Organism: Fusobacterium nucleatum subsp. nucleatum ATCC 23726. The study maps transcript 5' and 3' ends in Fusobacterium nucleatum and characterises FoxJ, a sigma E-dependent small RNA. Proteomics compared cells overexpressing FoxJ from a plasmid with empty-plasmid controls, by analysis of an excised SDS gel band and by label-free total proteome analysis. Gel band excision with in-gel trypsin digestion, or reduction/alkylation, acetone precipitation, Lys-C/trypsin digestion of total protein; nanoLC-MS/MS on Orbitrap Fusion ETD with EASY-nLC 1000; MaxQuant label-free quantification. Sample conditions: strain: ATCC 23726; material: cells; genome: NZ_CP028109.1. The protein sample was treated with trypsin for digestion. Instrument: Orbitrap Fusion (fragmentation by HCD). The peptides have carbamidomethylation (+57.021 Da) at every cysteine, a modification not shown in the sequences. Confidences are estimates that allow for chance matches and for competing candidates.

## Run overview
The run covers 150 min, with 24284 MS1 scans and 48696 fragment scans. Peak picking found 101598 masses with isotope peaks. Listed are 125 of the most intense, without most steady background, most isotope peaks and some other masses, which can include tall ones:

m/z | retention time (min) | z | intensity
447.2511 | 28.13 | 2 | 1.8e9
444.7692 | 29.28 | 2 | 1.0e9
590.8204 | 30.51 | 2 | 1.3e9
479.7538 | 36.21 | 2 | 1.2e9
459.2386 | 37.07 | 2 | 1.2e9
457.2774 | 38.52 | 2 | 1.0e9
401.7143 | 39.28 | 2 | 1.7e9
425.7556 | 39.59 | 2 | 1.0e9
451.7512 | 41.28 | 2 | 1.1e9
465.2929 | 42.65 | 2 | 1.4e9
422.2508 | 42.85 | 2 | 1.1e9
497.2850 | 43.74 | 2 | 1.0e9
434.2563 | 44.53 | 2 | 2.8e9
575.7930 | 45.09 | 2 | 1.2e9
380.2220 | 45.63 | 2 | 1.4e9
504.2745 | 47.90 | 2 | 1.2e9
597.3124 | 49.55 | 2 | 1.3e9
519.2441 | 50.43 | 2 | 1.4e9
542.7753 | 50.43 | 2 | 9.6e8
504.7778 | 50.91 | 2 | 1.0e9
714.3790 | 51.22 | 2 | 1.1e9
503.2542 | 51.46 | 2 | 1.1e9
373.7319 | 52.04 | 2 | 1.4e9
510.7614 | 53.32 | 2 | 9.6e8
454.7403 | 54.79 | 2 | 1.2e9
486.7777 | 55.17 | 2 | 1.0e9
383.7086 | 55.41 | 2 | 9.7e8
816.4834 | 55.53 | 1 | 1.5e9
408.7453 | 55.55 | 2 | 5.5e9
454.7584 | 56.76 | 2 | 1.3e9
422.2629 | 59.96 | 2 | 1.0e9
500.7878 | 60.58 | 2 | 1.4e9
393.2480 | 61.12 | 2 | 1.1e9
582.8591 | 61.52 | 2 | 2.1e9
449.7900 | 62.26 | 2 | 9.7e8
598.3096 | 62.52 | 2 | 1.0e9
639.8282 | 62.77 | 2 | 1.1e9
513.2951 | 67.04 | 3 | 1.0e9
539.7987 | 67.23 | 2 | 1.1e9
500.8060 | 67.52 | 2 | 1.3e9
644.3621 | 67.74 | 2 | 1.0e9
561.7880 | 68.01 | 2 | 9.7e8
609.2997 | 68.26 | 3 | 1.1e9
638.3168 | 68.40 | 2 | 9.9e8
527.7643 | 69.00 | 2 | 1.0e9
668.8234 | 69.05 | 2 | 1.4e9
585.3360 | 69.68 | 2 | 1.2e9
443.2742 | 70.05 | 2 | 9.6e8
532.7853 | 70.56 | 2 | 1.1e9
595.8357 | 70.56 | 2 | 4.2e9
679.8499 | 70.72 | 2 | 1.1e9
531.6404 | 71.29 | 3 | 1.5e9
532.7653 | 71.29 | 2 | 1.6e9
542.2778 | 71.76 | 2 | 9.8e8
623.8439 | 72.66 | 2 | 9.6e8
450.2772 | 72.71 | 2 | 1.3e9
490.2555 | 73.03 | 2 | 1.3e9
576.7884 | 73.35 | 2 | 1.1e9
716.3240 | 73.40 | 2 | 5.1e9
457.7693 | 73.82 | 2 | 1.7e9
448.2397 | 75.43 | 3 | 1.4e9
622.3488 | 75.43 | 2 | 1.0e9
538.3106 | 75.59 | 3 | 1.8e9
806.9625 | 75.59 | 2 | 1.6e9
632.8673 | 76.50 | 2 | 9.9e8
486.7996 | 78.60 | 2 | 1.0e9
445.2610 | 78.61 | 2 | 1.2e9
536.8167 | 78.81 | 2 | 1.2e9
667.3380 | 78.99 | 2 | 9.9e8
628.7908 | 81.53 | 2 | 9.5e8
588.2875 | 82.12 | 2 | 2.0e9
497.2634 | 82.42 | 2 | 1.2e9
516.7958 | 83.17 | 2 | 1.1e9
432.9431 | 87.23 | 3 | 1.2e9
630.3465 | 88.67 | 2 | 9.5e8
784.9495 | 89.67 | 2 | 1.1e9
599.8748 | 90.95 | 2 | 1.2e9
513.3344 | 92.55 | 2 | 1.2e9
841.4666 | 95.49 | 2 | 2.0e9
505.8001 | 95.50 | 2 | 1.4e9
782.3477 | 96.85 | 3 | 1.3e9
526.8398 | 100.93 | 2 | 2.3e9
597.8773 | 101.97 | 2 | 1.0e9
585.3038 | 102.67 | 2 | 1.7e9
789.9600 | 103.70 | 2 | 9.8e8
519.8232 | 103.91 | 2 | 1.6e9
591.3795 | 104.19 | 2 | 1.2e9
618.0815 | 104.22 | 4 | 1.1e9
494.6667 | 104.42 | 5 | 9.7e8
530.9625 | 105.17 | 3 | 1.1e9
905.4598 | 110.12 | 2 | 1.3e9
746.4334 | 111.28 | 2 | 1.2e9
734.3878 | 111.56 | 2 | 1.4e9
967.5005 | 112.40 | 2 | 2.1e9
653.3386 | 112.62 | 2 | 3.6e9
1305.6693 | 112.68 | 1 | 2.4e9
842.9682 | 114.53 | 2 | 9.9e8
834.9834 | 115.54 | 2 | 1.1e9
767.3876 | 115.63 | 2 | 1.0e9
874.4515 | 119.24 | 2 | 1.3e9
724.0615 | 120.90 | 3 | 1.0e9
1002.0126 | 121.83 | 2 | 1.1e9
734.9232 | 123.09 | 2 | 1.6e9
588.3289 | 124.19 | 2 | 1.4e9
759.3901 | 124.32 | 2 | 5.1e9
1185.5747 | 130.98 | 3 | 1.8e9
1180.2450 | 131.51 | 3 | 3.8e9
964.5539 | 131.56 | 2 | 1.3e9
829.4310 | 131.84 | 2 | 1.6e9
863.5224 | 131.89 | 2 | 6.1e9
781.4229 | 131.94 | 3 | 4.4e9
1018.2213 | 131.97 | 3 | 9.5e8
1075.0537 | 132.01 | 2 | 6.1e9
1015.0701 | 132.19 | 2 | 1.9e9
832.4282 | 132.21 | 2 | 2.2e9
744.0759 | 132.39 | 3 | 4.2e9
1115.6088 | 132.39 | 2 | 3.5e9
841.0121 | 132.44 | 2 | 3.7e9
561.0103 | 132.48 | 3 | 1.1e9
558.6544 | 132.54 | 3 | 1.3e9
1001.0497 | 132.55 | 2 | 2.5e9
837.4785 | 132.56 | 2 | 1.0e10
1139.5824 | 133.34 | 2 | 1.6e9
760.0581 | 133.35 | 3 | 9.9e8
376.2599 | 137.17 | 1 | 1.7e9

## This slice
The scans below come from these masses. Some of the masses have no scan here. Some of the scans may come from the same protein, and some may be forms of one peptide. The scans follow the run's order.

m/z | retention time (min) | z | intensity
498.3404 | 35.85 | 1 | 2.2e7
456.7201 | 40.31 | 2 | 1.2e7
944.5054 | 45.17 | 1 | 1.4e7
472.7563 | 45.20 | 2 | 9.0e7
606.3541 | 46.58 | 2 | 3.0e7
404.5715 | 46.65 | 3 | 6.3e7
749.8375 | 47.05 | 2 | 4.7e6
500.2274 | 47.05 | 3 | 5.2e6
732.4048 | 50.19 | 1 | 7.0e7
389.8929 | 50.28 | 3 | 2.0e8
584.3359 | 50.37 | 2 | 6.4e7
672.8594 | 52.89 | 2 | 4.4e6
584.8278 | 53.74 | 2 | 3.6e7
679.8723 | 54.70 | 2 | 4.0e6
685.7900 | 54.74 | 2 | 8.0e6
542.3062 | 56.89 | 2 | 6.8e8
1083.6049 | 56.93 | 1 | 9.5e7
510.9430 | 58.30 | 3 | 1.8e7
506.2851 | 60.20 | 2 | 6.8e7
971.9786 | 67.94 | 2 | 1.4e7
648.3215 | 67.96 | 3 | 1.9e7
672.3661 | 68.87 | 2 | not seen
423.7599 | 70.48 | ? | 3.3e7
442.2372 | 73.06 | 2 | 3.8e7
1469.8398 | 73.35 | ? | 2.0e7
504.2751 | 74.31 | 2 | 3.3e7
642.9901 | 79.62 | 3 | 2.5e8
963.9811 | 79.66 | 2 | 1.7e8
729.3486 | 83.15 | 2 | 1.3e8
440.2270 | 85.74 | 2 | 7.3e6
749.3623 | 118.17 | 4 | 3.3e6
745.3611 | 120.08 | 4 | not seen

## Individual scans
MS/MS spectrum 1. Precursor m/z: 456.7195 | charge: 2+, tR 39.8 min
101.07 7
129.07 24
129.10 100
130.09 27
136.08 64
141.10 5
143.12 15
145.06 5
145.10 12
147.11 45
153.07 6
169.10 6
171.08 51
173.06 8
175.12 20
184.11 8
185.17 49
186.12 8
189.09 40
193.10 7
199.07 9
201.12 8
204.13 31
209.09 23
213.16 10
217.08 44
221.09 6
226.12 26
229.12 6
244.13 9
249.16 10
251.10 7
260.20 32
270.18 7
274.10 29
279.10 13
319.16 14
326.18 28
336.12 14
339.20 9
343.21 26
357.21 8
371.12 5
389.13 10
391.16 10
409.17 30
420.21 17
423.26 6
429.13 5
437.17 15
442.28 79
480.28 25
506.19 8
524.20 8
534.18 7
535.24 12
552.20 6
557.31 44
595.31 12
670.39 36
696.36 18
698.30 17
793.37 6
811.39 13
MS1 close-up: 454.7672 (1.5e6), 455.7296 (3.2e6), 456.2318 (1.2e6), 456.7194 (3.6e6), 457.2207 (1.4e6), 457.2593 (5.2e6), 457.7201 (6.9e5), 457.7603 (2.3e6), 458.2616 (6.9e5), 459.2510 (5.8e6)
Labelled peaks: 147.11: y1 | 260.20: y2 | 423.26: y3 | 480.28: y4 | 595.31: y5 | 696.36: y6 | 811.39: y7 | 217.08: b2 | 129.10: y1-H2O | 130.09: y1-NH3 | 793.37: y7-H2O | 199.07: b2-H2O | 189.09: a2 | 274.10: int TDG | 336.12: int DGY | 389.13: int DTDG | 437.17: int TDGY | 136.08: Imm-Y
Possible sequences:
  TDTDGYIK (confidence 99%)

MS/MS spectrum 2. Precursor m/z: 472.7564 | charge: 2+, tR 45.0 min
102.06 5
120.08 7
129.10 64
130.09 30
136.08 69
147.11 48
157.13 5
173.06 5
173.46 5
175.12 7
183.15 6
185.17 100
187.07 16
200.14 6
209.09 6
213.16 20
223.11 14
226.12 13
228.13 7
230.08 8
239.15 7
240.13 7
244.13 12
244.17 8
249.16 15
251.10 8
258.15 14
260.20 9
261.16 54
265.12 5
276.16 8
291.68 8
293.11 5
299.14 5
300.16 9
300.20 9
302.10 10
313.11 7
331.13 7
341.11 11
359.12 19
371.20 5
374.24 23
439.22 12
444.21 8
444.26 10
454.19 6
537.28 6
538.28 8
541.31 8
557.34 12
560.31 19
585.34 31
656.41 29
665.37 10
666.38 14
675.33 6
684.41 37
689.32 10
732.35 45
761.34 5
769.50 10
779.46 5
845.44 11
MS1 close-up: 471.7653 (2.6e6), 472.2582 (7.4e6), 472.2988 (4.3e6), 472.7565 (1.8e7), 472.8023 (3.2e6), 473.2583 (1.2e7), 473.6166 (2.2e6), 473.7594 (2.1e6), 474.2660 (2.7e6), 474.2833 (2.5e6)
Labelled peaks: 147.11: y1 | 261.16: y2 | 374.24: y3 | 560.31: y5 | 675.33: y6 | 732.35: y7 | 845.44: y8 | 213.16: b2 | 129.10: y1-H2O | 130.09: y1-NH3 | 244.13: y2-NH3 | 185.17: a2 | 230.08: int GN(deam)G | 300.16: int GEL | 302.10: int N(deam)GE | 359.12: int GN(deam)GE | 102.06: Imm-E
Possible sequences:
  VLGN(deam)GELNK (confidence 99%)

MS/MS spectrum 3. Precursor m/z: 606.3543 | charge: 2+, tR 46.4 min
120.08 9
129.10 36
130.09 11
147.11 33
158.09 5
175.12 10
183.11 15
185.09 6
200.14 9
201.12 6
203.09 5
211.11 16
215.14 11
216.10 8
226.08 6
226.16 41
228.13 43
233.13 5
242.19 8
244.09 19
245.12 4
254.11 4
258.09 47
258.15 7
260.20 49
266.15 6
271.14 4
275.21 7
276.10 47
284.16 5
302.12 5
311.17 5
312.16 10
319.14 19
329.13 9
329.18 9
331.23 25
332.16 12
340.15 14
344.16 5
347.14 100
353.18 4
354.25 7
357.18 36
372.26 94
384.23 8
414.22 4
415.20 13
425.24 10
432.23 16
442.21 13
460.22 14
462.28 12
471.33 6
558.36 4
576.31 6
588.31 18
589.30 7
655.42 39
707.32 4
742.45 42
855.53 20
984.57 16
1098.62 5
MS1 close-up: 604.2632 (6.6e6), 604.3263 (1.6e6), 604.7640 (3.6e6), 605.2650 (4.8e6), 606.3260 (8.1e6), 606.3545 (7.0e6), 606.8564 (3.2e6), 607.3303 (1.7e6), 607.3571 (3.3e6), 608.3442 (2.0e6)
Labelled peaks: 147.11: y1 | 275.21: y2 | 372.26: y3 | 471.33: y4 | 558.36: y5 | 655.42: y6 | 742.45: y7 | 855.53: y8 | 984.57: y9 | 1098.62: y10 | 228.13: b2 | 357.18: b3 | 129.10: y1-H2O | 130.09: y1-NH3 | 354.25: y3-H2O | 211.11: b2-NH3 | 340.15: b3-NH3 | 200.14: a2 | 329.18: a3 | 266.15: int PSV-H2O | 284.16: int PSV
Possible sequences:
  LNELSPSVPKK (confidence 99%)

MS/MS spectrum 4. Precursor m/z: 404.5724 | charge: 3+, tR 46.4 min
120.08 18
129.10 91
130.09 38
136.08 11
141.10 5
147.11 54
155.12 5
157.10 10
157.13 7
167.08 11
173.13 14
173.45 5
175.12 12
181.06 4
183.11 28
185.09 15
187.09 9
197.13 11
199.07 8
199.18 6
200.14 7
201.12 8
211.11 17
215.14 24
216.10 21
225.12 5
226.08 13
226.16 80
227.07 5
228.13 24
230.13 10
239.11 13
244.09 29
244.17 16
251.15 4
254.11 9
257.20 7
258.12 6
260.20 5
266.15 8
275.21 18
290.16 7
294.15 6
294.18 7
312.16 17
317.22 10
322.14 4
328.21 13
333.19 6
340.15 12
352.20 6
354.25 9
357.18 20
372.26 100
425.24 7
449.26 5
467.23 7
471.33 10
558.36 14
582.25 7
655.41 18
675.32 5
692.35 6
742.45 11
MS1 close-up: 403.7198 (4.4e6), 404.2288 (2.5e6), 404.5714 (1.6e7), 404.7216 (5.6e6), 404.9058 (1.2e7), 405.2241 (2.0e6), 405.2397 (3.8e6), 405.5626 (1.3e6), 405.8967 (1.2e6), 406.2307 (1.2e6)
Same neutral mass as scan 3, in a different charge state and at about the same time. The peaks in common include that scan's b3, y1, y2, y3, y4, y5, y6 and y7.
Labelled peaks: 147.11: y1 | 275.21: y2 | 372.26: y3 | 471.33: y4 | 558.36: y5 | 655.41: y6 | 328.21: y6^2+ | 742.45: y7 | 228.13: b2 | 357.18: b3 | 129.10: y1-H2O | 130.09: y1-NH3 | 257.20: y2-H2O | 354.25: y3-H2O | 211.11: b2-NH3 | 340.15: b3-NH3 | 200.14: a2
Possible sequences:
  LNELSPSVPKK (confidence 99%)

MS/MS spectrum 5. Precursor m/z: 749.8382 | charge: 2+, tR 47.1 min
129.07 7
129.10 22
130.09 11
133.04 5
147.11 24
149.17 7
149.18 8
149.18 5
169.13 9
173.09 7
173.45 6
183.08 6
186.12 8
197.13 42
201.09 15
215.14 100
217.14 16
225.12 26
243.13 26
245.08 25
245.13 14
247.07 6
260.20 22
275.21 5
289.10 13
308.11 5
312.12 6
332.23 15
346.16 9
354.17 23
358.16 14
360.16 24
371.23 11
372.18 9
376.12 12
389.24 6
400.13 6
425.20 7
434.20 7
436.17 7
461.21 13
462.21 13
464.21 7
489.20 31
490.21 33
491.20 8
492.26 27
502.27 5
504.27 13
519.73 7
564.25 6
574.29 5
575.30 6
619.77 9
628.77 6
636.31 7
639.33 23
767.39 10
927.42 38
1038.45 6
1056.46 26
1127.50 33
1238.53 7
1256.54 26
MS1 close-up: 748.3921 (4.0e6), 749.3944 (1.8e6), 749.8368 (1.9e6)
Labelled peaks: 147.11: y1 | 275.21: y2 | 332.23: y3 | 492.26: y4 | 639.33: y5 | 767.39: y6 | 927.42: y7 | 464.21: y7^2+ | 1056.46: y8 | 1127.50: y9 | 564.25: y9^2+ | 1256.54: y10 | 628.77: y10^2+ | 243.13: b2 | 372.18: b3 | 129.10: y1-H2O | 130.09: y1-NH3 | 1038.45: y8-H2O | 519.73: y8-H2O^2+ | 1238.53: y10-H2O | 619.77: y10-H2O^2+ | 225.12: b2-H2O | 354.17: b3-H2O | 425.20: b4-H2O | 215.14: a2 | 173.09: int EA-CO | 183.08: int EA-H2O | 186.12: int GK | 201.09: int EA | 289.10: int CQ | 308.11: int FC | 346.16: int CGK | 436.17: int CQF | 133.04: Imm-C(cam)
Possible sequences:
  EIEAECQFCGKK (confidence 99%)

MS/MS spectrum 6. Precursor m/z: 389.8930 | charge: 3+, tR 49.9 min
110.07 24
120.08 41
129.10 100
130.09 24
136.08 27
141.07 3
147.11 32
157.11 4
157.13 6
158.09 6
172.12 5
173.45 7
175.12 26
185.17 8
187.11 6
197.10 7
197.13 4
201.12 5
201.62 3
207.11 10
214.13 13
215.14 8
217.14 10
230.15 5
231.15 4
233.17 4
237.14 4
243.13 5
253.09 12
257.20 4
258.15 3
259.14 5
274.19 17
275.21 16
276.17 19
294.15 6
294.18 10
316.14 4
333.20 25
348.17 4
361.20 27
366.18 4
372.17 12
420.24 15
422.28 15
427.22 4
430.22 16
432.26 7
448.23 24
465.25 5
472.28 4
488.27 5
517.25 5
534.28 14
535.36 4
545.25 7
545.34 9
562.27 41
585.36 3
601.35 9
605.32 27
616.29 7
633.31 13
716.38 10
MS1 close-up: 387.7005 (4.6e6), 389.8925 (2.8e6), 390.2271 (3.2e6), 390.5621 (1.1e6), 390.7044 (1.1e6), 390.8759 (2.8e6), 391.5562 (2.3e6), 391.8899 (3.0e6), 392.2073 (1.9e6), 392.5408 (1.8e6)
Labelled peaks: 147.11: y1 | 275.21: y2 | 422.28: y3 | 535.36: y4 | 214.13: b2 | 361.20: b3 | 448.23: b4 | 562.27: b5 | 633.31: b6 | 129.10: y1-H2O | 130.09: y1-NH3 | 257.20: y2-H2O | 197.10: b2-NH3 | 430.22: b4-H2O | 545.25: b5-NH3 | 616.29: b6-NH3 | 333.20: a3 | 420.24: a4 | 534.28: a5 | 605.32: a6 | 120.08: Imm-F
Possible sequences:
  RGFSNAIFKK (confidence 99%)

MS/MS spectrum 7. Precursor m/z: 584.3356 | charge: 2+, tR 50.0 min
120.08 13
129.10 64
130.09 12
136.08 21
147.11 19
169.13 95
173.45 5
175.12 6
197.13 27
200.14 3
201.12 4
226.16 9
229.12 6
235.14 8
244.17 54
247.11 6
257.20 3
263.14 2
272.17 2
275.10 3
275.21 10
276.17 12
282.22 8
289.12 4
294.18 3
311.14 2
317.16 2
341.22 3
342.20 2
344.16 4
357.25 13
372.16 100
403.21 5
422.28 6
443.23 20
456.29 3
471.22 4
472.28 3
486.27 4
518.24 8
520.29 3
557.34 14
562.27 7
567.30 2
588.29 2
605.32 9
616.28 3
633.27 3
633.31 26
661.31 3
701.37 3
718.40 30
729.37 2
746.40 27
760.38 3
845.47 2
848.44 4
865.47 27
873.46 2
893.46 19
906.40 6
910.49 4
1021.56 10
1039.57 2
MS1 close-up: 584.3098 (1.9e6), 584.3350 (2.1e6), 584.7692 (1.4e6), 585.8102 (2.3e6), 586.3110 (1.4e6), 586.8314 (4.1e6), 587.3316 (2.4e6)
Same neutral mass as scan 6, in a different charge state and at about the same time. Recurring here: scan 6's b5, b6, y1, y2 and y3.
Labelled peaks: 147.11: y1 | 275.21: y2 | 422.28: y3 | 562.27: b5 | 633.31: b6 | 317.16: b6^2+ | 746.40: b7 | 893.46: b8 | 1021.56: b9 | 129.10: y1-H2O | 130.09: y1-NH3 | 257.20: y2-H2O | 616.28: b6-NH3 | 729.37: b7-NH3 | 605.32: a6 | 718.40: a7 | 865.47: a8 | 120.08: Imm-F
Possible sequences:
  RGFSNAIFKK (confidence 99%)
Likely interfering peptide: VYSSVDDMPR (2+), giving 175.12: y1 | 263.14: b2 | 272.17: y2 | 403.21: y3 | 518.24: y4 | 633.27: y5 | 906.40: y8

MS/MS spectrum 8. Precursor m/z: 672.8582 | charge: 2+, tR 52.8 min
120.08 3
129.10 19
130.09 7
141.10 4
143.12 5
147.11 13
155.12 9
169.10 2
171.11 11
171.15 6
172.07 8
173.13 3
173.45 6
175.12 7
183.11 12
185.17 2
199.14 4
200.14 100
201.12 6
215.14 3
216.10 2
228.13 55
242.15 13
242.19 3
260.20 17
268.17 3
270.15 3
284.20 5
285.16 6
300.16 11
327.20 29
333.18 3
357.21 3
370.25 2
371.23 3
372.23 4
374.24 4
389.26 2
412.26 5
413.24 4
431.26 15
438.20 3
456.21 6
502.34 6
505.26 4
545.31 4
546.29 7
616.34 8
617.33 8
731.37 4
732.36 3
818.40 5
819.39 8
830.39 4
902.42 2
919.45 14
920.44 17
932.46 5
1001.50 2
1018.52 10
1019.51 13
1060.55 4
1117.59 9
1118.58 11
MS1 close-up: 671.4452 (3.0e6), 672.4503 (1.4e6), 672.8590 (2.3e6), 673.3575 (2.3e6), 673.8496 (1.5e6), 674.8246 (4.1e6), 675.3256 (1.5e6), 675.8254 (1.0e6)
Labelled peaks: 147.11: y1 | 260.20: y2 | 374.24: y3 | 431.26: y4 | 545.31: y5 | 616.34: y6 | 731.37: y7 | 818.40: y8 | 919.45: y9 | 1018.52: y10 | 1117.59: y11 | 228.13: b2 | 327.20: b3 | 129.10: y1-H2O | 130.09: y1-NH3 | 242.19: y2-H2O | 357.21: y3-NH3 | 902.42: y9-NH3 | 200.14: a2 | 171.15: int VV-CO | 172.07: int NG | 173.13: int VT-CO | 183.11: int VT-H2O | 199.14: int VV | 201.12: int VT | 285.16: int GNI
Possible sequences:
  NIVVTSDANGNIK (confidence 99%)

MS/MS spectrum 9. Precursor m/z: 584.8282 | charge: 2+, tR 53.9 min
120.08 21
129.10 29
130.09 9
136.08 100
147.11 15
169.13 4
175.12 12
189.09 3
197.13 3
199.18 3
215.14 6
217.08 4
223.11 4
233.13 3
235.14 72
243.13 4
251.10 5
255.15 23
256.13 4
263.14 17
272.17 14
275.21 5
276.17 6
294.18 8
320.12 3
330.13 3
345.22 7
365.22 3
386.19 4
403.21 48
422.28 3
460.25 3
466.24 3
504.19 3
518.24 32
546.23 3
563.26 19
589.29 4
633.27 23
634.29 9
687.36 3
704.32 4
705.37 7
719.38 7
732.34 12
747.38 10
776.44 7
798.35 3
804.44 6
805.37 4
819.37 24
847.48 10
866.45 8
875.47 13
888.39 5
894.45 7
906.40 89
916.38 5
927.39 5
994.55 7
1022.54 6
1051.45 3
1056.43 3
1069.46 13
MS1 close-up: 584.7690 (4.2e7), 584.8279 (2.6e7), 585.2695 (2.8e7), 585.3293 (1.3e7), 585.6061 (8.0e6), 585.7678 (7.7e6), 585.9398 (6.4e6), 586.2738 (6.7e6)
Against scan 6, the neutral mass is about 0.98 Da heavier. The peaks in common include scan 6's y1, y2 and y3. Moved by the same mass: scan 6's b5 to 563.26, b6 to 634.29.
Labelled peaks: 147.11: y1 | 275.21: y2 | 422.28: y3 | 563.26: b5 | 634.29: b6 | 747.38: b7 | 894.45: b8 | 1022.54: b9 | 129.10: y1-H2O | 130.09: y1-NH3 | 546.23: b5-NH3 | 719.38: a7 | 866.45: a8 | 994.55: a9 | 120.08: Imm-F
Possible sequences:
  RGFSN(deam)AIFKK (confidence 80%)
  IRNYGTVAFK (confidence 10%)
Different peptides fit this precursor.

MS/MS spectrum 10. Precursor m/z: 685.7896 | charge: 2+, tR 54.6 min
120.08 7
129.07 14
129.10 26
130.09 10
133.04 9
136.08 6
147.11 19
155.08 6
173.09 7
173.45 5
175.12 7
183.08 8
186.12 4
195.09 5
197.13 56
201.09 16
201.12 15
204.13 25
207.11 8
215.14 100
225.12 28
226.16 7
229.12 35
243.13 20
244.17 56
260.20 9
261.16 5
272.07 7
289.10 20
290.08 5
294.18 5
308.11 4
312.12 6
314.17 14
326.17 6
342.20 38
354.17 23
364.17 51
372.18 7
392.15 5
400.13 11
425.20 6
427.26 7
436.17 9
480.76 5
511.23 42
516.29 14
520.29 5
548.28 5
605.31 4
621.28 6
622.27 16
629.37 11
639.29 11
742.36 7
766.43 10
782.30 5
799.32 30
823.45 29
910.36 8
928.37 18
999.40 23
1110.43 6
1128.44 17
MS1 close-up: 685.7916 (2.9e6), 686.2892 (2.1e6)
Compared with scan 5, this peptide measures about 128.10 Da lighter. Recurring here: that scan's b2, b3 and y1. Shifted by that mass: that scan's y3 to 204.13 (y2 here), y4 to 364.17 (y3 here), y5 to 511.23 (y4 here), y6 to 639.29 (y5 here), y7 to 799.32 (y6 here).
Labelled peaks: 147.11: y1 | 204.13: y2 | 364.17: y3 | 511.23: y4 | 639.29: y5 | 799.32: y6 | 928.37: y7 | 999.40: y8 | 1128.44: y9 | 243.13: b2 | 372.18: b3 | 129.10: y1-H2O | 130.09: y1-NH3 | 186.12: y2-H2O | 622.27: y5-NH3 | 782.30: y6-NH3 | 910.36: y7-H2O | 1110.43: y9-H2O | 225.12: b2-H2O | 354.17: b3-H2O | 425.20: b4-H2O | 215.14: a2 | 173.09: int EA-CO | 183.08: int EA-H2O | 201.09: int EA | 272.07: int EC-H2O | 289.10: int CQ | 290.08: int EC | 308.11: int FC | 314.17: int IEA | 436.17: int CQF | 120.08: Imm-F | 133.04: Imm-C(cam)
Possible sequences:
  EIEAECQFCGK (confidence 99%)

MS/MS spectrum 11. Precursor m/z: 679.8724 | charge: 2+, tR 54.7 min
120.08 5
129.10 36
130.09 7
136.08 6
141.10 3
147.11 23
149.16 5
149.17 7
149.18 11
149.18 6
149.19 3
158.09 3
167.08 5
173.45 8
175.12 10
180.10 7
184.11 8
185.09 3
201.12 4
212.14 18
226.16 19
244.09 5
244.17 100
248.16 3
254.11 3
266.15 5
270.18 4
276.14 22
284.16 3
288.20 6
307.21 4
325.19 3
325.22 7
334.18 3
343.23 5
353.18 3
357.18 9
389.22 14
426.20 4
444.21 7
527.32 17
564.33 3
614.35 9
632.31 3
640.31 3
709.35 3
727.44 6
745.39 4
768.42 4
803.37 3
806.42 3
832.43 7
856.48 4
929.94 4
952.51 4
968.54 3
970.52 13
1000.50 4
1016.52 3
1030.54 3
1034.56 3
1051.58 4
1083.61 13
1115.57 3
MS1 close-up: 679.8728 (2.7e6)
Labelled peaks: 147.11: y1 | 244.17: y2 | 343.23: y3 | 527.32: y5 | 614.35: y6 | 727.44: y7 | 856.48: y8 | 970.52: y9 | 1083.61: y10 | 276.14: b2 | 389.22: b3 | 632.31: b5 | 745.39: b6 | 832.43: b7 | 1016.52: b9 | 1115.57: b10 | 129.10: y1-H2O | 130.09: y1-NH3 | 226.16: y2-H2O | 325.22: y3-H2O | 952.51: y9-H2O | 212.14: b2-CH4SO | 768.42: b7-CH4SO | 1051.58: b10-CH4SO | 167.08: int SP-H2O | 185.09: int SP | 201.12: int LS | 244.09: int NE | 266.15: int PSV-H2O | 284.16: int PSV | 357.18: int LNE | 444.21: int NELS
Possible sequences:
  M(ox)KLNELSPSVPK (confidence 99%)

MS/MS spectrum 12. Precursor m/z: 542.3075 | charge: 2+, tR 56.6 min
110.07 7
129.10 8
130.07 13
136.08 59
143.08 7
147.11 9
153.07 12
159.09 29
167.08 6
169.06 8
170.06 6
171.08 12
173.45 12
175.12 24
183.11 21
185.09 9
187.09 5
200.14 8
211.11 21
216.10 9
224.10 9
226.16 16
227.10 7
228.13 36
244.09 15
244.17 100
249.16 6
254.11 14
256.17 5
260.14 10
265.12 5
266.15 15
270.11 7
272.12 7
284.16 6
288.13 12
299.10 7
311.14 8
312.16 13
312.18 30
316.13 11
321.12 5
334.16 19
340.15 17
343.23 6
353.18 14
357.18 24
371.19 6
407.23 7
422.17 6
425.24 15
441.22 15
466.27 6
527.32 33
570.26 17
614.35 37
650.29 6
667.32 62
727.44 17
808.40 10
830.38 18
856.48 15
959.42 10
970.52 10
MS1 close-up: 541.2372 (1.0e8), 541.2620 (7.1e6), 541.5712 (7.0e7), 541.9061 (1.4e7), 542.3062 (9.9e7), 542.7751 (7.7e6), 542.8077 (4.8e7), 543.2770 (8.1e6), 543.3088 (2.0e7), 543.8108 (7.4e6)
Against scan 3, the neutral mass is about 128.09 Da lighter. Recurring here: that scan's b2, b3 and y1. Shifted by that mass: that scan's y3 to 244.17 (y2 here), y4 to 343.23 (y3 here), y6 to 527.32 (y5 here), y7 to 614.35 (y6 here), y8 to 727.44 (y7 here).
Labelled peaks: 147.11: y1 | 244.17: y2 | 343.23: y3 | 527.32: y5 | 614.35: y6 | 727.44: y7 | 856.48: y8 | 970.52: y9 | 228.13: b2 | 357.18: b3 | 129.10: y1-H2O | 226.16: y2-H2O | 211.11: b2-NH3 | 340.15: b3-NH3 | 200.14: a2 | 254.11: int SPS-H2O | 266.15: int PSV-H2O | 272.12: int SPS | 284.16: int PSV | 371.19: int SPSV
Possible sequences:
  LNELSPSVPK (confidence 99%)
Likely interfering peptide: EGTSTWEYPEEHR (3+), giving 175.12: y1 | 312.18: y2 | 441.22: y3 | 570.26: y4 | 667.32: y5 | 830.38: y6 | 959.42: y7

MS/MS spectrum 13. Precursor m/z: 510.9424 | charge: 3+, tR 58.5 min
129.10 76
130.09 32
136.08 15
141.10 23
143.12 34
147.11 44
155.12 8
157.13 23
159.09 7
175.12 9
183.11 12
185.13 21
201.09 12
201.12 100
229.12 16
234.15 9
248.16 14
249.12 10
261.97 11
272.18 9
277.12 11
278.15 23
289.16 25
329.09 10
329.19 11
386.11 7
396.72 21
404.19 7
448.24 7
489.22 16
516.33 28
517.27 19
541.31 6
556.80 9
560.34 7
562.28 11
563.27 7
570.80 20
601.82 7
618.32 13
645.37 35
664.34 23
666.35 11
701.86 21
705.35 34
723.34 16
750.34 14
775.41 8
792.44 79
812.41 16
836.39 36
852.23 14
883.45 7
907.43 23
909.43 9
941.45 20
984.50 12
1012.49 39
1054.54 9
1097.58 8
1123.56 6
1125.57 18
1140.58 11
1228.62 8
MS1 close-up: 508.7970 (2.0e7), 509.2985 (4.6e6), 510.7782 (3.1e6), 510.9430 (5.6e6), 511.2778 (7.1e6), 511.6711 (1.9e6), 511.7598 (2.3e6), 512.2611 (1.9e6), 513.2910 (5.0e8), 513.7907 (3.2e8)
Labelled peaks: 147.11: y1 | 278.15: y2 | 601.82: y10^2+ | 666.35: y11^2+ | 701.86: y12^2+ | 1140.58: b10 | 570.80: b10^2+ | 129.10: y1-H2O | 130.09: y1-NH3 | 183.11: b2-NH3 | 1123.56: b10-NH3 | 562.28: b10-NH3^2+
Possible sequences:
  KAEAIRPMNELMK (confidence 99%)

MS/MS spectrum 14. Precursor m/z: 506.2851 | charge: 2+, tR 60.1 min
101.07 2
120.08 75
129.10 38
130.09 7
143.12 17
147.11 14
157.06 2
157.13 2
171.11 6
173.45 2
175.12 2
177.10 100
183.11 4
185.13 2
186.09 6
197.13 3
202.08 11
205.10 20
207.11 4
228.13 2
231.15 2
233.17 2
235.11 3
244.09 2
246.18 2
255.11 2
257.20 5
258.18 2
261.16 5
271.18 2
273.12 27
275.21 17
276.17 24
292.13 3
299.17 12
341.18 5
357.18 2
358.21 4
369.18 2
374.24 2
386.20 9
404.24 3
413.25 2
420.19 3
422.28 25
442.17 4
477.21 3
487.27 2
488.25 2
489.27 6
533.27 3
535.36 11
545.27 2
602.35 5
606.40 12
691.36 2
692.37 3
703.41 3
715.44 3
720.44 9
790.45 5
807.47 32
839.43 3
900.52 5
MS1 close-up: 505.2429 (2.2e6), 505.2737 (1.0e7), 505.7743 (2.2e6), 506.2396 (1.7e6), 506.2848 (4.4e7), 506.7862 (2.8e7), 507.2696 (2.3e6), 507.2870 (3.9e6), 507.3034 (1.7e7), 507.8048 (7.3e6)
Against scan 7, this peptide measures about 156.10 Da lighter. The peaks in common include that scan's y1, y2 and y3. Shifted by that mass: scan 7's b6 to 477.21 (b5 here).
Labelled peaks: 147.11: y1 | 275.21: y2 | 422.28: y3 | 535.36: y4 | 606.40: y5 | 720.44: y6 | 807.47: y7 | 404.24: y7^2+ | 205.10: b2 | 292.13: b3 | 477.21: b5 | 129.10: y1-H2O | 130.09: y1-NH3 | 257.20: y2-H2O | 258.18: y2-NH3 | 703.41: y6-NH3 | 790.45: y7-NH3 | 177.10: a2 | 157.13: int AI-CO | 185.13: int AI | 186.09: int NA | 202.08: int SN | 207.11: int FS-CO | 235.11: int FS | 255.11: int SNA-H2O | 273.12: int SNA | 276.17: int FK | 299.17: int NAI | 386.20: int SNAI | 420.19: int FSNA | 120.08: Imm-F
Possible sequences:
  GFSNAIFKK (confidence 99%)

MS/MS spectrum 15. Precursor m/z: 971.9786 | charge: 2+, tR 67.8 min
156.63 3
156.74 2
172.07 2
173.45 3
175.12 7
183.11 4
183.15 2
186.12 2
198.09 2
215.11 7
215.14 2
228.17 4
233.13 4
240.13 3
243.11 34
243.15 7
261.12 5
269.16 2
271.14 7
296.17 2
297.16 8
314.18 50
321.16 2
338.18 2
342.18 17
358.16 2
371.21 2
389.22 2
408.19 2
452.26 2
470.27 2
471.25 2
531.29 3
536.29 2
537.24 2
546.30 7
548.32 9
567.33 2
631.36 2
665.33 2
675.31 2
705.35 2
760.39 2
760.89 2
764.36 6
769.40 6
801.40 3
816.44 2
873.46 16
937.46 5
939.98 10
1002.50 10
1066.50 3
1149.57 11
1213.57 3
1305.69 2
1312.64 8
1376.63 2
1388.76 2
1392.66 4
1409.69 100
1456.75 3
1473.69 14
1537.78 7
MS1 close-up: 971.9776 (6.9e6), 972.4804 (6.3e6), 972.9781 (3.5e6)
Labelled peaks: 175.12: y1 | 338.18: y2 | 548.32: y4 | 937.46: y8 | 1066.50: y9 | 1213.57: y10 | 1376.63: y11 | 1473.69: y12 | 801.40: y13^2+ | 243.11: b4 | 342.18: b5 | 470.27: b6 | 567.33: b7 | 321.16: y2-NH3 | 531.29: y4-NH3 | 631.36: y5-CH4SO | 816.44: y7-CH4SO | 873.46: y8-CH4SO | 1002.50: y9-CH4SO | 1149.57: y10-CH4SO | 1312.64: y11-CH4SO | 1409.69: y12-CH4SO | 1537.78: y13-CH4SO | 769.40: y13-CH4SO^2+ | 452.26: b6-H2O | 215.11: a4 | 314.18: a5 | 939.98: parent-CH4SO^2+ | 172.07: int GGG | 271.14: int GGGV | 389.22: int KPY | 408.19: int PYF | 536.29: int KPYF | 537.24: int PYFE
Possible sequences:
  AGGGVKPYFEGGQM(ox)PIYR (confidence 99%)

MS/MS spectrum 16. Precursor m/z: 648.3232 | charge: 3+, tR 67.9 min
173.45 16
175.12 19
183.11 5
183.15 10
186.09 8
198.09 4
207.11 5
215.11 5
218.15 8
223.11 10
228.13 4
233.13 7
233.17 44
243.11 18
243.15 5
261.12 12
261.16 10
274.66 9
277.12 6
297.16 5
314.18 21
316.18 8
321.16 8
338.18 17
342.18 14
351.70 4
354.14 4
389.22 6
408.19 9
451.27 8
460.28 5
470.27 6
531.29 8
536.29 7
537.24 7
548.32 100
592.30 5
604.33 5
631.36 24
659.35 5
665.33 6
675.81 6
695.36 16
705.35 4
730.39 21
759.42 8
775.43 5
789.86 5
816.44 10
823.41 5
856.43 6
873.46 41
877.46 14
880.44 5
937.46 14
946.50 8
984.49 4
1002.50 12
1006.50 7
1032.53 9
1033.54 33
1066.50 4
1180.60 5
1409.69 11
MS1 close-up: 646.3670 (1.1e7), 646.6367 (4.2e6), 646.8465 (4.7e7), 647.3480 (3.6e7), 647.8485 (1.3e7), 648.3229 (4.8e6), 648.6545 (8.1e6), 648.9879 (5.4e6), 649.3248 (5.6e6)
Same neutral mass as scan 15, in a different charge state and at about the same time. Recurring here: scan 15's b4, b5, b6, y1, y2, y4, y8 and y9.
Labelled peaks: 175.12: y1 | 338.18: y2 | 451.27: y3 | 548.32: y4 | 274.66: y4^2+ | 695.36: y5 | 823.41: y6 | 880.44: y7 | 937.46: y8 | 1066.50: y9 | 186.09: b3 | 243.11: b4 | 342.18: b5 | 470.27: b6 | 730.39: b8 | 877.46: b9 | 1006.50: b10 | 321.16: y2-NH3 | 531.29: y4-NH3 | 631.36: y5-CH4SO | 759.42: y6-CH4SO | 816.44: y7-CH4SO | 873.46: y8-CH4SO | 1002.50: y9-CH4SO | 1409.69: y12-CH4SO | 215.11: a4 | 314.18: a5 | 233.13: int PY-CO | 261.12: int PY | 277.12: int FE | 389.22: int KPY | 408.19: int PYF | 536.29: int KPYF | 537.24: int PYFE
Possible sequences:
  AGGGVKPYFEGGQM(ox)PIYR (confidence 99%)

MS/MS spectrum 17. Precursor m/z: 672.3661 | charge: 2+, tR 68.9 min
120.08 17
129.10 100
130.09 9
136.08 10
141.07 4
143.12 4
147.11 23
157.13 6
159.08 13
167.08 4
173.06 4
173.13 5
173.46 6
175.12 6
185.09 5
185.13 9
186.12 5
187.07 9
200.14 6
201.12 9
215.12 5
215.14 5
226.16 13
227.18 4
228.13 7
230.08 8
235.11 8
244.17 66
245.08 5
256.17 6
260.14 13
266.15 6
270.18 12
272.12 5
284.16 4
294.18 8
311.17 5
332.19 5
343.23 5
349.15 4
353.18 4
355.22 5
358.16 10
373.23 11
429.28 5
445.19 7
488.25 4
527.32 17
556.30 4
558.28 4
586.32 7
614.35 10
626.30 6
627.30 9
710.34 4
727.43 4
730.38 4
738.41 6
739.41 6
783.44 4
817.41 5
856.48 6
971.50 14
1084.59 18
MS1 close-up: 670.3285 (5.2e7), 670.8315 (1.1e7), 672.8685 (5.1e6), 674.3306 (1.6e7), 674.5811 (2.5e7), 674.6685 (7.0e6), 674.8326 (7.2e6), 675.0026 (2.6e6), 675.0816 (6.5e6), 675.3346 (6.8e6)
Against scan 11, the neutral mass is about 15.01 Da lighter. Recurring here: scan 11's y1, y2, y3, y5, y6, y7 and y8. Shifted by that mass: scan 11's b6 to 730.38, b7 to 817.41.
Labelled peaks: 147.11: y1 | 244.17: y2 | 343.23: y3 | 527.32: y5 | 614.35: y6 | 727.43: y7 | 856.48: y8 | 971.50: y9 | 1084.59: y10 | 260.14: b2 | 373.23: b3 | 488.25: b4 | 730.38: b6 | 817.41: b7 | 129.10: y1-H2O | 130.09: y1-NH3 | 226.16: y2-H2O | 355.22: b3-H2O | 266.15: int PSV-H2O | 272.12: int SPS | 284.16: int PSV | 358.16: int LN(deam)E | 445.19: int N(deam)ELS
Possible sequences:
  MKLN(deam)ELSPSVPK (confidence 99%)

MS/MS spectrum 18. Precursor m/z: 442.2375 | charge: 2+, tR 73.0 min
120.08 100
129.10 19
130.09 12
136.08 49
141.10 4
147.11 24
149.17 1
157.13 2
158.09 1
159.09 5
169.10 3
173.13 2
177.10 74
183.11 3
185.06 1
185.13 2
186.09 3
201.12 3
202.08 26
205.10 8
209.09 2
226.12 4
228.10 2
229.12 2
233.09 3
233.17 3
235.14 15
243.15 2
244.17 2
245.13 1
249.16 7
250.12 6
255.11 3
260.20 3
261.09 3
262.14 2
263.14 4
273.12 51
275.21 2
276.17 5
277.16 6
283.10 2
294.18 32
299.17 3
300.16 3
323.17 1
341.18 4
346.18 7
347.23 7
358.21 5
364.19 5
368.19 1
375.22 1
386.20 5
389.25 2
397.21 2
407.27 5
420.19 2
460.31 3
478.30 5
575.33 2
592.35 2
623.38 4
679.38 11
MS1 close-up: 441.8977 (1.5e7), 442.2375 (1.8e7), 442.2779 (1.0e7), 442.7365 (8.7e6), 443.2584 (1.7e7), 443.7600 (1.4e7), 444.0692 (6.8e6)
Relative to scan 14, the neutral mass is about 128.10 Da lighter. The peaks in common include that scan's b2 and y1. Shifted by that mass: that scan's y3 to 294.18 (y2 here), y4 to 407.27 (y3 here), y5 to 478.30 (y4 here), y6 to 592.35 (y5 here), y7 to 679.38 (y6 here).
Labelled peaks: 147.11: y1 | 294.18: y2 | 407.27: y3 | 478.30: y4 | 592.35: y5 | 679.38: y6 | 205.10: b2 | 129.10: y1-H2O | 130.09: y1-NH3 | 276.17: y2-H2O | 277.16: y2-NH3 | 177.10: a2 | 157.13: int AI-CO | 158.09: int NA-CO | 185.13: int AI | 186.09: int NA | 202.08: int SN | 255.11: int SNA-H2O | 273.12: int SNA | 299.17: int NAI | 386.20: int SNAI | 420.19: int FSNA | 120.08: Imm-F
Possible sequences:
  GFSNAIFK (confidence 99%)

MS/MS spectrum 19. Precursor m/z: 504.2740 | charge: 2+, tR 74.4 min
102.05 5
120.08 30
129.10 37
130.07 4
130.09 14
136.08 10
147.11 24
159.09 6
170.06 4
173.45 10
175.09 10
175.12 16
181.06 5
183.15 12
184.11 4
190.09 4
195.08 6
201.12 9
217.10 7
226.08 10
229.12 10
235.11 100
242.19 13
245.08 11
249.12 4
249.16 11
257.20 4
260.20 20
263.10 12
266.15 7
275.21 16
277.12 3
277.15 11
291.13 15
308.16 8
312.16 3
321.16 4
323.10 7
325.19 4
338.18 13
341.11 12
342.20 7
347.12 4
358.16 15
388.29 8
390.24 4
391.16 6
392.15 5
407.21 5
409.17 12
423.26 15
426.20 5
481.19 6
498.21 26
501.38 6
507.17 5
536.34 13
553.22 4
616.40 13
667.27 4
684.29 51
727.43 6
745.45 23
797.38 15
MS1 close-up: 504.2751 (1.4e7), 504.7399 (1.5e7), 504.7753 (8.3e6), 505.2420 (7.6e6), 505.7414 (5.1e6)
Labelled peaks: 147.11: y1 | 275.21: y2 | 388.29: y3 | 501.38: y4 | 616.40: y5 | 745.45: y6 | 263.10: b2 | 392.15: b3 | 507.17: b4 | 129.10: y1-H2O | 130.09: y1-NH3 | 257.20: y2-H2O | 727.43: y6-H2O | 235.11: a2 | 342.20: int DIL | 358.16: int EDI | 102.05: Imm-E | 120.08: Imm-F
Possible sequences:
  DFEDILKK (confidence 99%)
Likely interfering peptide: NPIWCYR (2+), giving 175.12: y1 | 325.19: b3 | 338.18: y2 | 498.21: y3 | 684.29: y4 | 797.38: y5

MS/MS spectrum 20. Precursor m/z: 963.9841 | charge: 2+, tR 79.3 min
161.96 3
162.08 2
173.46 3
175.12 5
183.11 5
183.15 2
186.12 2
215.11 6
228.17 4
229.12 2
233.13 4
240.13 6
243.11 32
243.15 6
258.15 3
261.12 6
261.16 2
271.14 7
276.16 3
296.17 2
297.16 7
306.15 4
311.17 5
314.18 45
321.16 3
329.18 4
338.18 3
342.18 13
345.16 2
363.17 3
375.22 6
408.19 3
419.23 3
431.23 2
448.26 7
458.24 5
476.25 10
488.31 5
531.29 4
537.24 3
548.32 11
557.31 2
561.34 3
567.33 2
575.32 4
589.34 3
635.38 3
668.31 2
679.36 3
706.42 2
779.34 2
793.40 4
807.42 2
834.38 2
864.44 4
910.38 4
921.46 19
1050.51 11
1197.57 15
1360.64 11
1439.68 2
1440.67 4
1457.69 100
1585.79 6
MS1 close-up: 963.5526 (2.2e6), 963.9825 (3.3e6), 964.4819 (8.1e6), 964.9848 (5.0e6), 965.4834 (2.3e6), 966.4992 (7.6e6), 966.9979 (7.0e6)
Compared with scan 15, this peptide measures about 15.99 Da lighter. Recurring here: that scan's b4, b5, b7, y1, y2 and y4. Shifted by that mass: that scan's y8 to 921.46, y9 to 1050.51, y10 to 1197.57, y11 to 1360.64, y12 to 1457.69.
Labelled peaks: 175.12: y1 | 338.18: y2 | 548.32: y4 | 679.36: y5 | 807.42: y6 | 864.44: y7 | 921.46: y8 | 1050.51: y9 | 1197.57: y10 | 1360.64: y11 | 1457.69: y12 | 1585.79: y13 | 793.40: y13^2+ | 243.11: b4 | 342.18: b5 | 567.33: b7 | 321.16: y2-NH3 | 531.29: y4-NH3 | 1439.68: y12-H2O | 1440.67: y12-NH3 | 215.11: a4 | 314.18: a5 | 228.17: int VK | 233.13: int PY-CO | 261.12: int PY | 271.14: int GGGV | 408.19: int PYF | 537.24: int PYFE
Possible sequences:
  AGGGVKPYFEGGQMPIYR (confidence 99%)

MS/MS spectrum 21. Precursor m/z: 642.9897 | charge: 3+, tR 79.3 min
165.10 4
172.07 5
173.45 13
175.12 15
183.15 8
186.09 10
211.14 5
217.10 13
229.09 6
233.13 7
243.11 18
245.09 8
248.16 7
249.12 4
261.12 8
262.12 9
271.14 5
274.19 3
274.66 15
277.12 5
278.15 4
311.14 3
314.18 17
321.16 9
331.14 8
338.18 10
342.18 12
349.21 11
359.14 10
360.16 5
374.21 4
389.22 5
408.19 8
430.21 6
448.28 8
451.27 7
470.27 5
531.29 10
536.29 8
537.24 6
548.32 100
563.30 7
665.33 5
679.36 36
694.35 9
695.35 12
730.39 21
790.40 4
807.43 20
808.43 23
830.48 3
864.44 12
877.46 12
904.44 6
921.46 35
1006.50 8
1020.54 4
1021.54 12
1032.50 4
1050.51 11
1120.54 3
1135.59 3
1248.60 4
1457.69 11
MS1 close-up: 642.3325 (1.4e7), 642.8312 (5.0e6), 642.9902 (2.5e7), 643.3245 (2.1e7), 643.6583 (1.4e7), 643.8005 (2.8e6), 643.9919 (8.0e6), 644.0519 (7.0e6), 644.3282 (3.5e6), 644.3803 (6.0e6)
Same neutral mass as scan 20, at another charge and at about the same time. Shared peaks include scan 20's y2, y4, y5, y6, y7, y8, y9 and y12.
Labelled peaks: 175.12: y1 | 338.18: y2 | 451.27: y3 | 548.32: y4 | 274.66: y4^2+ | 679.36: y5 | 807.43: y6 | 864.44: y7 | 921.46: y8 | 1050.51: y9 | 1457.69: y12 | 186.09: b3 | 243.11: b4 | 342.18: b5 | 470.27: b6 | 730.39: b8 | 877.46: b9 | 1006.50: b10 | 1120.54: b12 | 1248.60: b13 | 321.16: y2-NH3 | 531.29: y4-NH3 | 790.40: y6-NH3 | 904.44: y8-NH3 | 1032.50: y9-H2O | 314.18: a5 | 172.07: int GGG | 183.15: int PI-CO | 211.14: int PI | 233.13: int PY-CO | 249.12: int FE-CO | 261.12: int PY | 271.14: int GGGV | 277.12: int FE | 374.21: int PIY | 389.22: int KPY | 408.19: int PYF | 536.29: int KPYF | 537.24: int PYFE
Possible sequences:
  AGGGVKPYFEGGQMPIYR (confidence 99%)

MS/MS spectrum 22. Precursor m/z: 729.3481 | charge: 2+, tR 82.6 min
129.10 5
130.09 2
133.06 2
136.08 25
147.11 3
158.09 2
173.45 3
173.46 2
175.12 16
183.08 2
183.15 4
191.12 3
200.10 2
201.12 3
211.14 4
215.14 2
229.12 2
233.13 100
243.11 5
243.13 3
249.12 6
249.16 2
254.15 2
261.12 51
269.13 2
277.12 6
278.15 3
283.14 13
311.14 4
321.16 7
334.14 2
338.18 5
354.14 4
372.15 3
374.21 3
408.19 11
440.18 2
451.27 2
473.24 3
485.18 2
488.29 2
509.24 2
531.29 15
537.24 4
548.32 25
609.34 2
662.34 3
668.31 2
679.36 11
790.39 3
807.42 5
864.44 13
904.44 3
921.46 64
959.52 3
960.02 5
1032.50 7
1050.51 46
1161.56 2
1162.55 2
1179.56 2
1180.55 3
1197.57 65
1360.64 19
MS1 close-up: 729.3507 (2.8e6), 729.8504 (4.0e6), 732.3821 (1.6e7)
Against scan 21, this peptide measures about 469.27 Da lighter. Shared peaks include that scan's y2, y3, y4, y5, y6, y7, y8 and y9. Moved by the same mass: scan 21's b8 to 261.12 (b2 here), b9 to 408.19 (b3 here), b10 to 537.24 (b4 here).
Labelled peaks: 175.12: y1 | 338.18: y2 | 451.27: y3 | 548.32: y4 | 679.36: y5 | 807.42: y6 | 864.44: y7 | 921.46: y8 | 1050.51: y9 | 1197.57: y10 | 1360.64: y11 | 261.12: b2 | 408.19: b3 | 537.24: b4 | 158.09: y1-NH3 | 321.16: y2-NH3 | 531.29: y4-NH3 | 662.34: y5-NH3 | 790.39: y6-NH3 | 904.44: y8-NH3 | 1032.50: y9-H2O | 1179.56: y10-H2O | 1180.55: y10-NH3 | 233.13: a2 | 509.24: a4 | 183.15: int PI-CO | 211.14: int PI | 243.11: int GGQ | 249.12: int FE-CO | 277.12: int FE | 283.14: int YF-CO | 311.14: int YF | 334.14: int FEG | 372.15: int EGGQ | 374.21: int PIY | 440.18: int YFE | 136.08: Imm-Y
Possible sequences:
  PYFEGGQMPIYR (confidence 99%)

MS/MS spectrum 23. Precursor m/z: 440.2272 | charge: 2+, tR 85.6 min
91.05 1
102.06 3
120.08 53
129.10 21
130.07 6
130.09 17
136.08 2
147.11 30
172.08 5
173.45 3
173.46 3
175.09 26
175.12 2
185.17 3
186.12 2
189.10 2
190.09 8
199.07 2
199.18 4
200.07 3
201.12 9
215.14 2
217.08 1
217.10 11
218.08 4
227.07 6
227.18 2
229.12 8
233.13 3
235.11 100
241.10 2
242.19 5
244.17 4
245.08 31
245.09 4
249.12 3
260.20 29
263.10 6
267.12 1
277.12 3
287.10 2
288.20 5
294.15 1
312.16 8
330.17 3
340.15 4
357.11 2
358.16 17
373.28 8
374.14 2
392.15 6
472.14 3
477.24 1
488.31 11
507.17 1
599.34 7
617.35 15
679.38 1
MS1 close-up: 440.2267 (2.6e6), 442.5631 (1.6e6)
Against scan 19, the neutral mass is about 128.09 Da lighter. Shared peaks include that scan's b2, b3, b4 and y1. Shifted by that mass: that scan's y3 to 260.20 (y2 here), y4 to 373.28 (y3 here), y5 to 488.31 (y4 here), y6 to 617.35 (y5 here).
Labelled peaks: 147.11: y1 | 260.20: y2 | 373.28: y3 | 488.31: y4 | 617.35: y5 | 263.10: b2 | 392.15: b3 | 507.17: b4 | 129.10: y1-H2O | 130.09: y1-NH3 | 242.19: y2-H2O | 599.34: y5-H2O | 245.09: b2-H2O | 374.14: b3-H2O | 235.11: a2 | 199.18: int IL-CO | 201.12: int DI-CO | 217.08: int ED-CO | 227.07: int ED-H2O | 227.18: int IL | 229.12: int DI | 245.08: int ED | 249.12: int FE-CO | 277.12: int FE | 340.15: int EDI-H2O | 358.16: int EDI | 102.06: Imm-E | 120.08: Imm-F
Possible sequences:
  DFEDILK (confidence 99%)

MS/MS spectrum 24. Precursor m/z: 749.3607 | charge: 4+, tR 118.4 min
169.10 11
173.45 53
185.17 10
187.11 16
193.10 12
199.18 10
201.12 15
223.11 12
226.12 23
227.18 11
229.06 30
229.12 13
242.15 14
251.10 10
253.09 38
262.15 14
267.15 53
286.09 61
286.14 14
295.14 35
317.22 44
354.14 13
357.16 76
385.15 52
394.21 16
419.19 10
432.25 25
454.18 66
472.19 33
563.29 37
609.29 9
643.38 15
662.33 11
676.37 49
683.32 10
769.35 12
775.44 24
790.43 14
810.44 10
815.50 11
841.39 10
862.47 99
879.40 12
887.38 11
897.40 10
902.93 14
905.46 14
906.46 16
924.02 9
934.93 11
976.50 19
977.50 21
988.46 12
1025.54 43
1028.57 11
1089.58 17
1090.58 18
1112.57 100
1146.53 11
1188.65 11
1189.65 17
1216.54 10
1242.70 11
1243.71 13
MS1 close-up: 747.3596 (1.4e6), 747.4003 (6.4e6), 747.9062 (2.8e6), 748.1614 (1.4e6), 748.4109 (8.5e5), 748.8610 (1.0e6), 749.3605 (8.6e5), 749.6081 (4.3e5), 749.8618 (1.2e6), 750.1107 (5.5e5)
Labelled peaks: 1216.54: y9 | 879.40: y14^2+ | 295.14: b2 | 394.21: b3 | 897.40: b8 | 609.29: y5-CH4SO | 887.38: y7-CH4SO | 934.93: y15-NH3^2+ | 267.15: a2
Possible sequences:
  FFVADTTDVIQEALDIHKYDEYSM(ox)K (confidence 60%)

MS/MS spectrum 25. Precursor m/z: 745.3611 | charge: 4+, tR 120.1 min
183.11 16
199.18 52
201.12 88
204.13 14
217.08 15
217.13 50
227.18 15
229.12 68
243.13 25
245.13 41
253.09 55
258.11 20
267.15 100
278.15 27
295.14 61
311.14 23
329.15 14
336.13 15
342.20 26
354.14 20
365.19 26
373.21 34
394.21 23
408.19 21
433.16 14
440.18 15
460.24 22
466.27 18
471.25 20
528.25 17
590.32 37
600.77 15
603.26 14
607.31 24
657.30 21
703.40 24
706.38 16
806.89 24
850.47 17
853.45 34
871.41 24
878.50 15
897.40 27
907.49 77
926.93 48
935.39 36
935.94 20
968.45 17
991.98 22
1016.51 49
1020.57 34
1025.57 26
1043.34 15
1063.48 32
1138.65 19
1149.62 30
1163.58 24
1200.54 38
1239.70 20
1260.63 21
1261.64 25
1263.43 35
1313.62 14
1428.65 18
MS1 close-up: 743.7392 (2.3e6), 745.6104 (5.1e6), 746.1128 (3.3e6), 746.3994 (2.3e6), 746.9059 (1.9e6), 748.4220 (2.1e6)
Labelled peaks: 278.15: y2 | 365.19: y3 | 528.25: y4 | 329.15: y5^2+ | 935.39: y7 | 1063.48: y8 | 1200.54: y9 | 600.77: y9^2+ | 1313.62: y10 | 1428.65: y11 | 806.89: y13^2+ | 871.41: y14^2+ | 991.98: y16^2+ | 295.14: b2 | 394.21: b3 | 897.40: b8 | 926.93: y15-NH3^2+ | 267.15: a2 | 433.16: int DTTD
Possible sequences:
  FFVADTTDVIQEALDIHKYDEYSMK (confidence 99%)
Likely interfering peptide: DLIELGFIGSEIGK (2+), giving 204.13: y2 | 229.12: b2 | 342.20: b3 | 471.25: b4 | 590.32: y6 | 703.40: y7 | 850.47: y8 | 907.49: y9 | 1020.57: y10 | 1149.62: y11

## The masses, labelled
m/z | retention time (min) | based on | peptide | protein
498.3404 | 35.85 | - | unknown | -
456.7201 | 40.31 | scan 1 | TDTDGYIK | hslO
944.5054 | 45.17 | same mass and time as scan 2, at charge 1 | VLGN(deam)GELNK | rplO
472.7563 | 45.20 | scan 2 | VLGN(deam)GELNK | rplO
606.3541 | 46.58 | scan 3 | LNELSPSVPKK | rplO
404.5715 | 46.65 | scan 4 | LNELSPSVPKK | rplO
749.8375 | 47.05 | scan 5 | EIEAECQFCGKK | hslO
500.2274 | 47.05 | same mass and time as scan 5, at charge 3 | EIEAECQFCGKK | hslO
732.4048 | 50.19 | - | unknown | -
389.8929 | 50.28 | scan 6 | RGFSNAIFKK | rplO
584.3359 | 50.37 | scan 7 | RGFSNAIFKK | rplO
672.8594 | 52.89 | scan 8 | NIVVTSDANGNIK | hslO
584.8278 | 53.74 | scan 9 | RGFSN(deam)AIFKK (uncertain) | rplO, if the peptide is right
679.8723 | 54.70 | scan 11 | M(ox)KLNELSPSVPK | rplO
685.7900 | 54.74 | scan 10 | EIEAECQFCGK | hslO
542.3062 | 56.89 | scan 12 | LNELSPSVPK | rplO
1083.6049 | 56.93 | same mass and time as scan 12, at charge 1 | LNELSPSVPK | rplO
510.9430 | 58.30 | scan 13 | KAEAIRPMNELMK | hslO
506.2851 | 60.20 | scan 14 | GFSNAIFKK | rplO
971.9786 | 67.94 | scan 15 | AGGGVKPYFEGGQM(ox)PIYR | rplO
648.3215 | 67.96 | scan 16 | AGGGVKPYFEGGQM(ox)PIYR | rplO
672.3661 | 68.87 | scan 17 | MKLN(deam)ELSPSVPK | rplO
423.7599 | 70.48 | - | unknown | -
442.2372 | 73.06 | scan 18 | GFSNAIFK | rplO
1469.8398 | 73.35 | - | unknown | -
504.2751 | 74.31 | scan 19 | DFEDILKK | hslO
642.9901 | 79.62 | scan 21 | AGGGVKPYFEGGQMPIYR | rplO
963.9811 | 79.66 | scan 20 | AGGGVKPYFEGGQMPIYR | rplO
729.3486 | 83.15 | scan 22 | PYFEGGQMPIYR | rplO
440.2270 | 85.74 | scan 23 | DFEDILK | hslO
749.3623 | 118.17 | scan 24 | FFVADTTDVIQEALDIHKYDEYSM(ox)K (uncertain) | hslO, if the peptide is right
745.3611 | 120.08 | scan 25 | FFVADTTDVIQEALDIHKYDEYSMK | hslO

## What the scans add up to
- Scans 1, 5, 8, 10, 13, 19, 23 and 25: 8 peptides of Chaperonin HslO (hslO, D5RF94). These scans cover residues 14-38, 64-84, 181-193, 260-271 and 278-285 of its 285 residues. Scan 24 may belong here too.
- Scans 2, 3, 4, 6, 7, 11, 12, 14, 15, 16, 17, 18, 20, 21 and 22: 9 peptides of Large ribosomal subunit protein uL15 (rplO, Q8RIH5). These scans cover residues 1-13, 41-58, 63-72 and 112-120 of its 159 residues. Scan 9 may belong here too.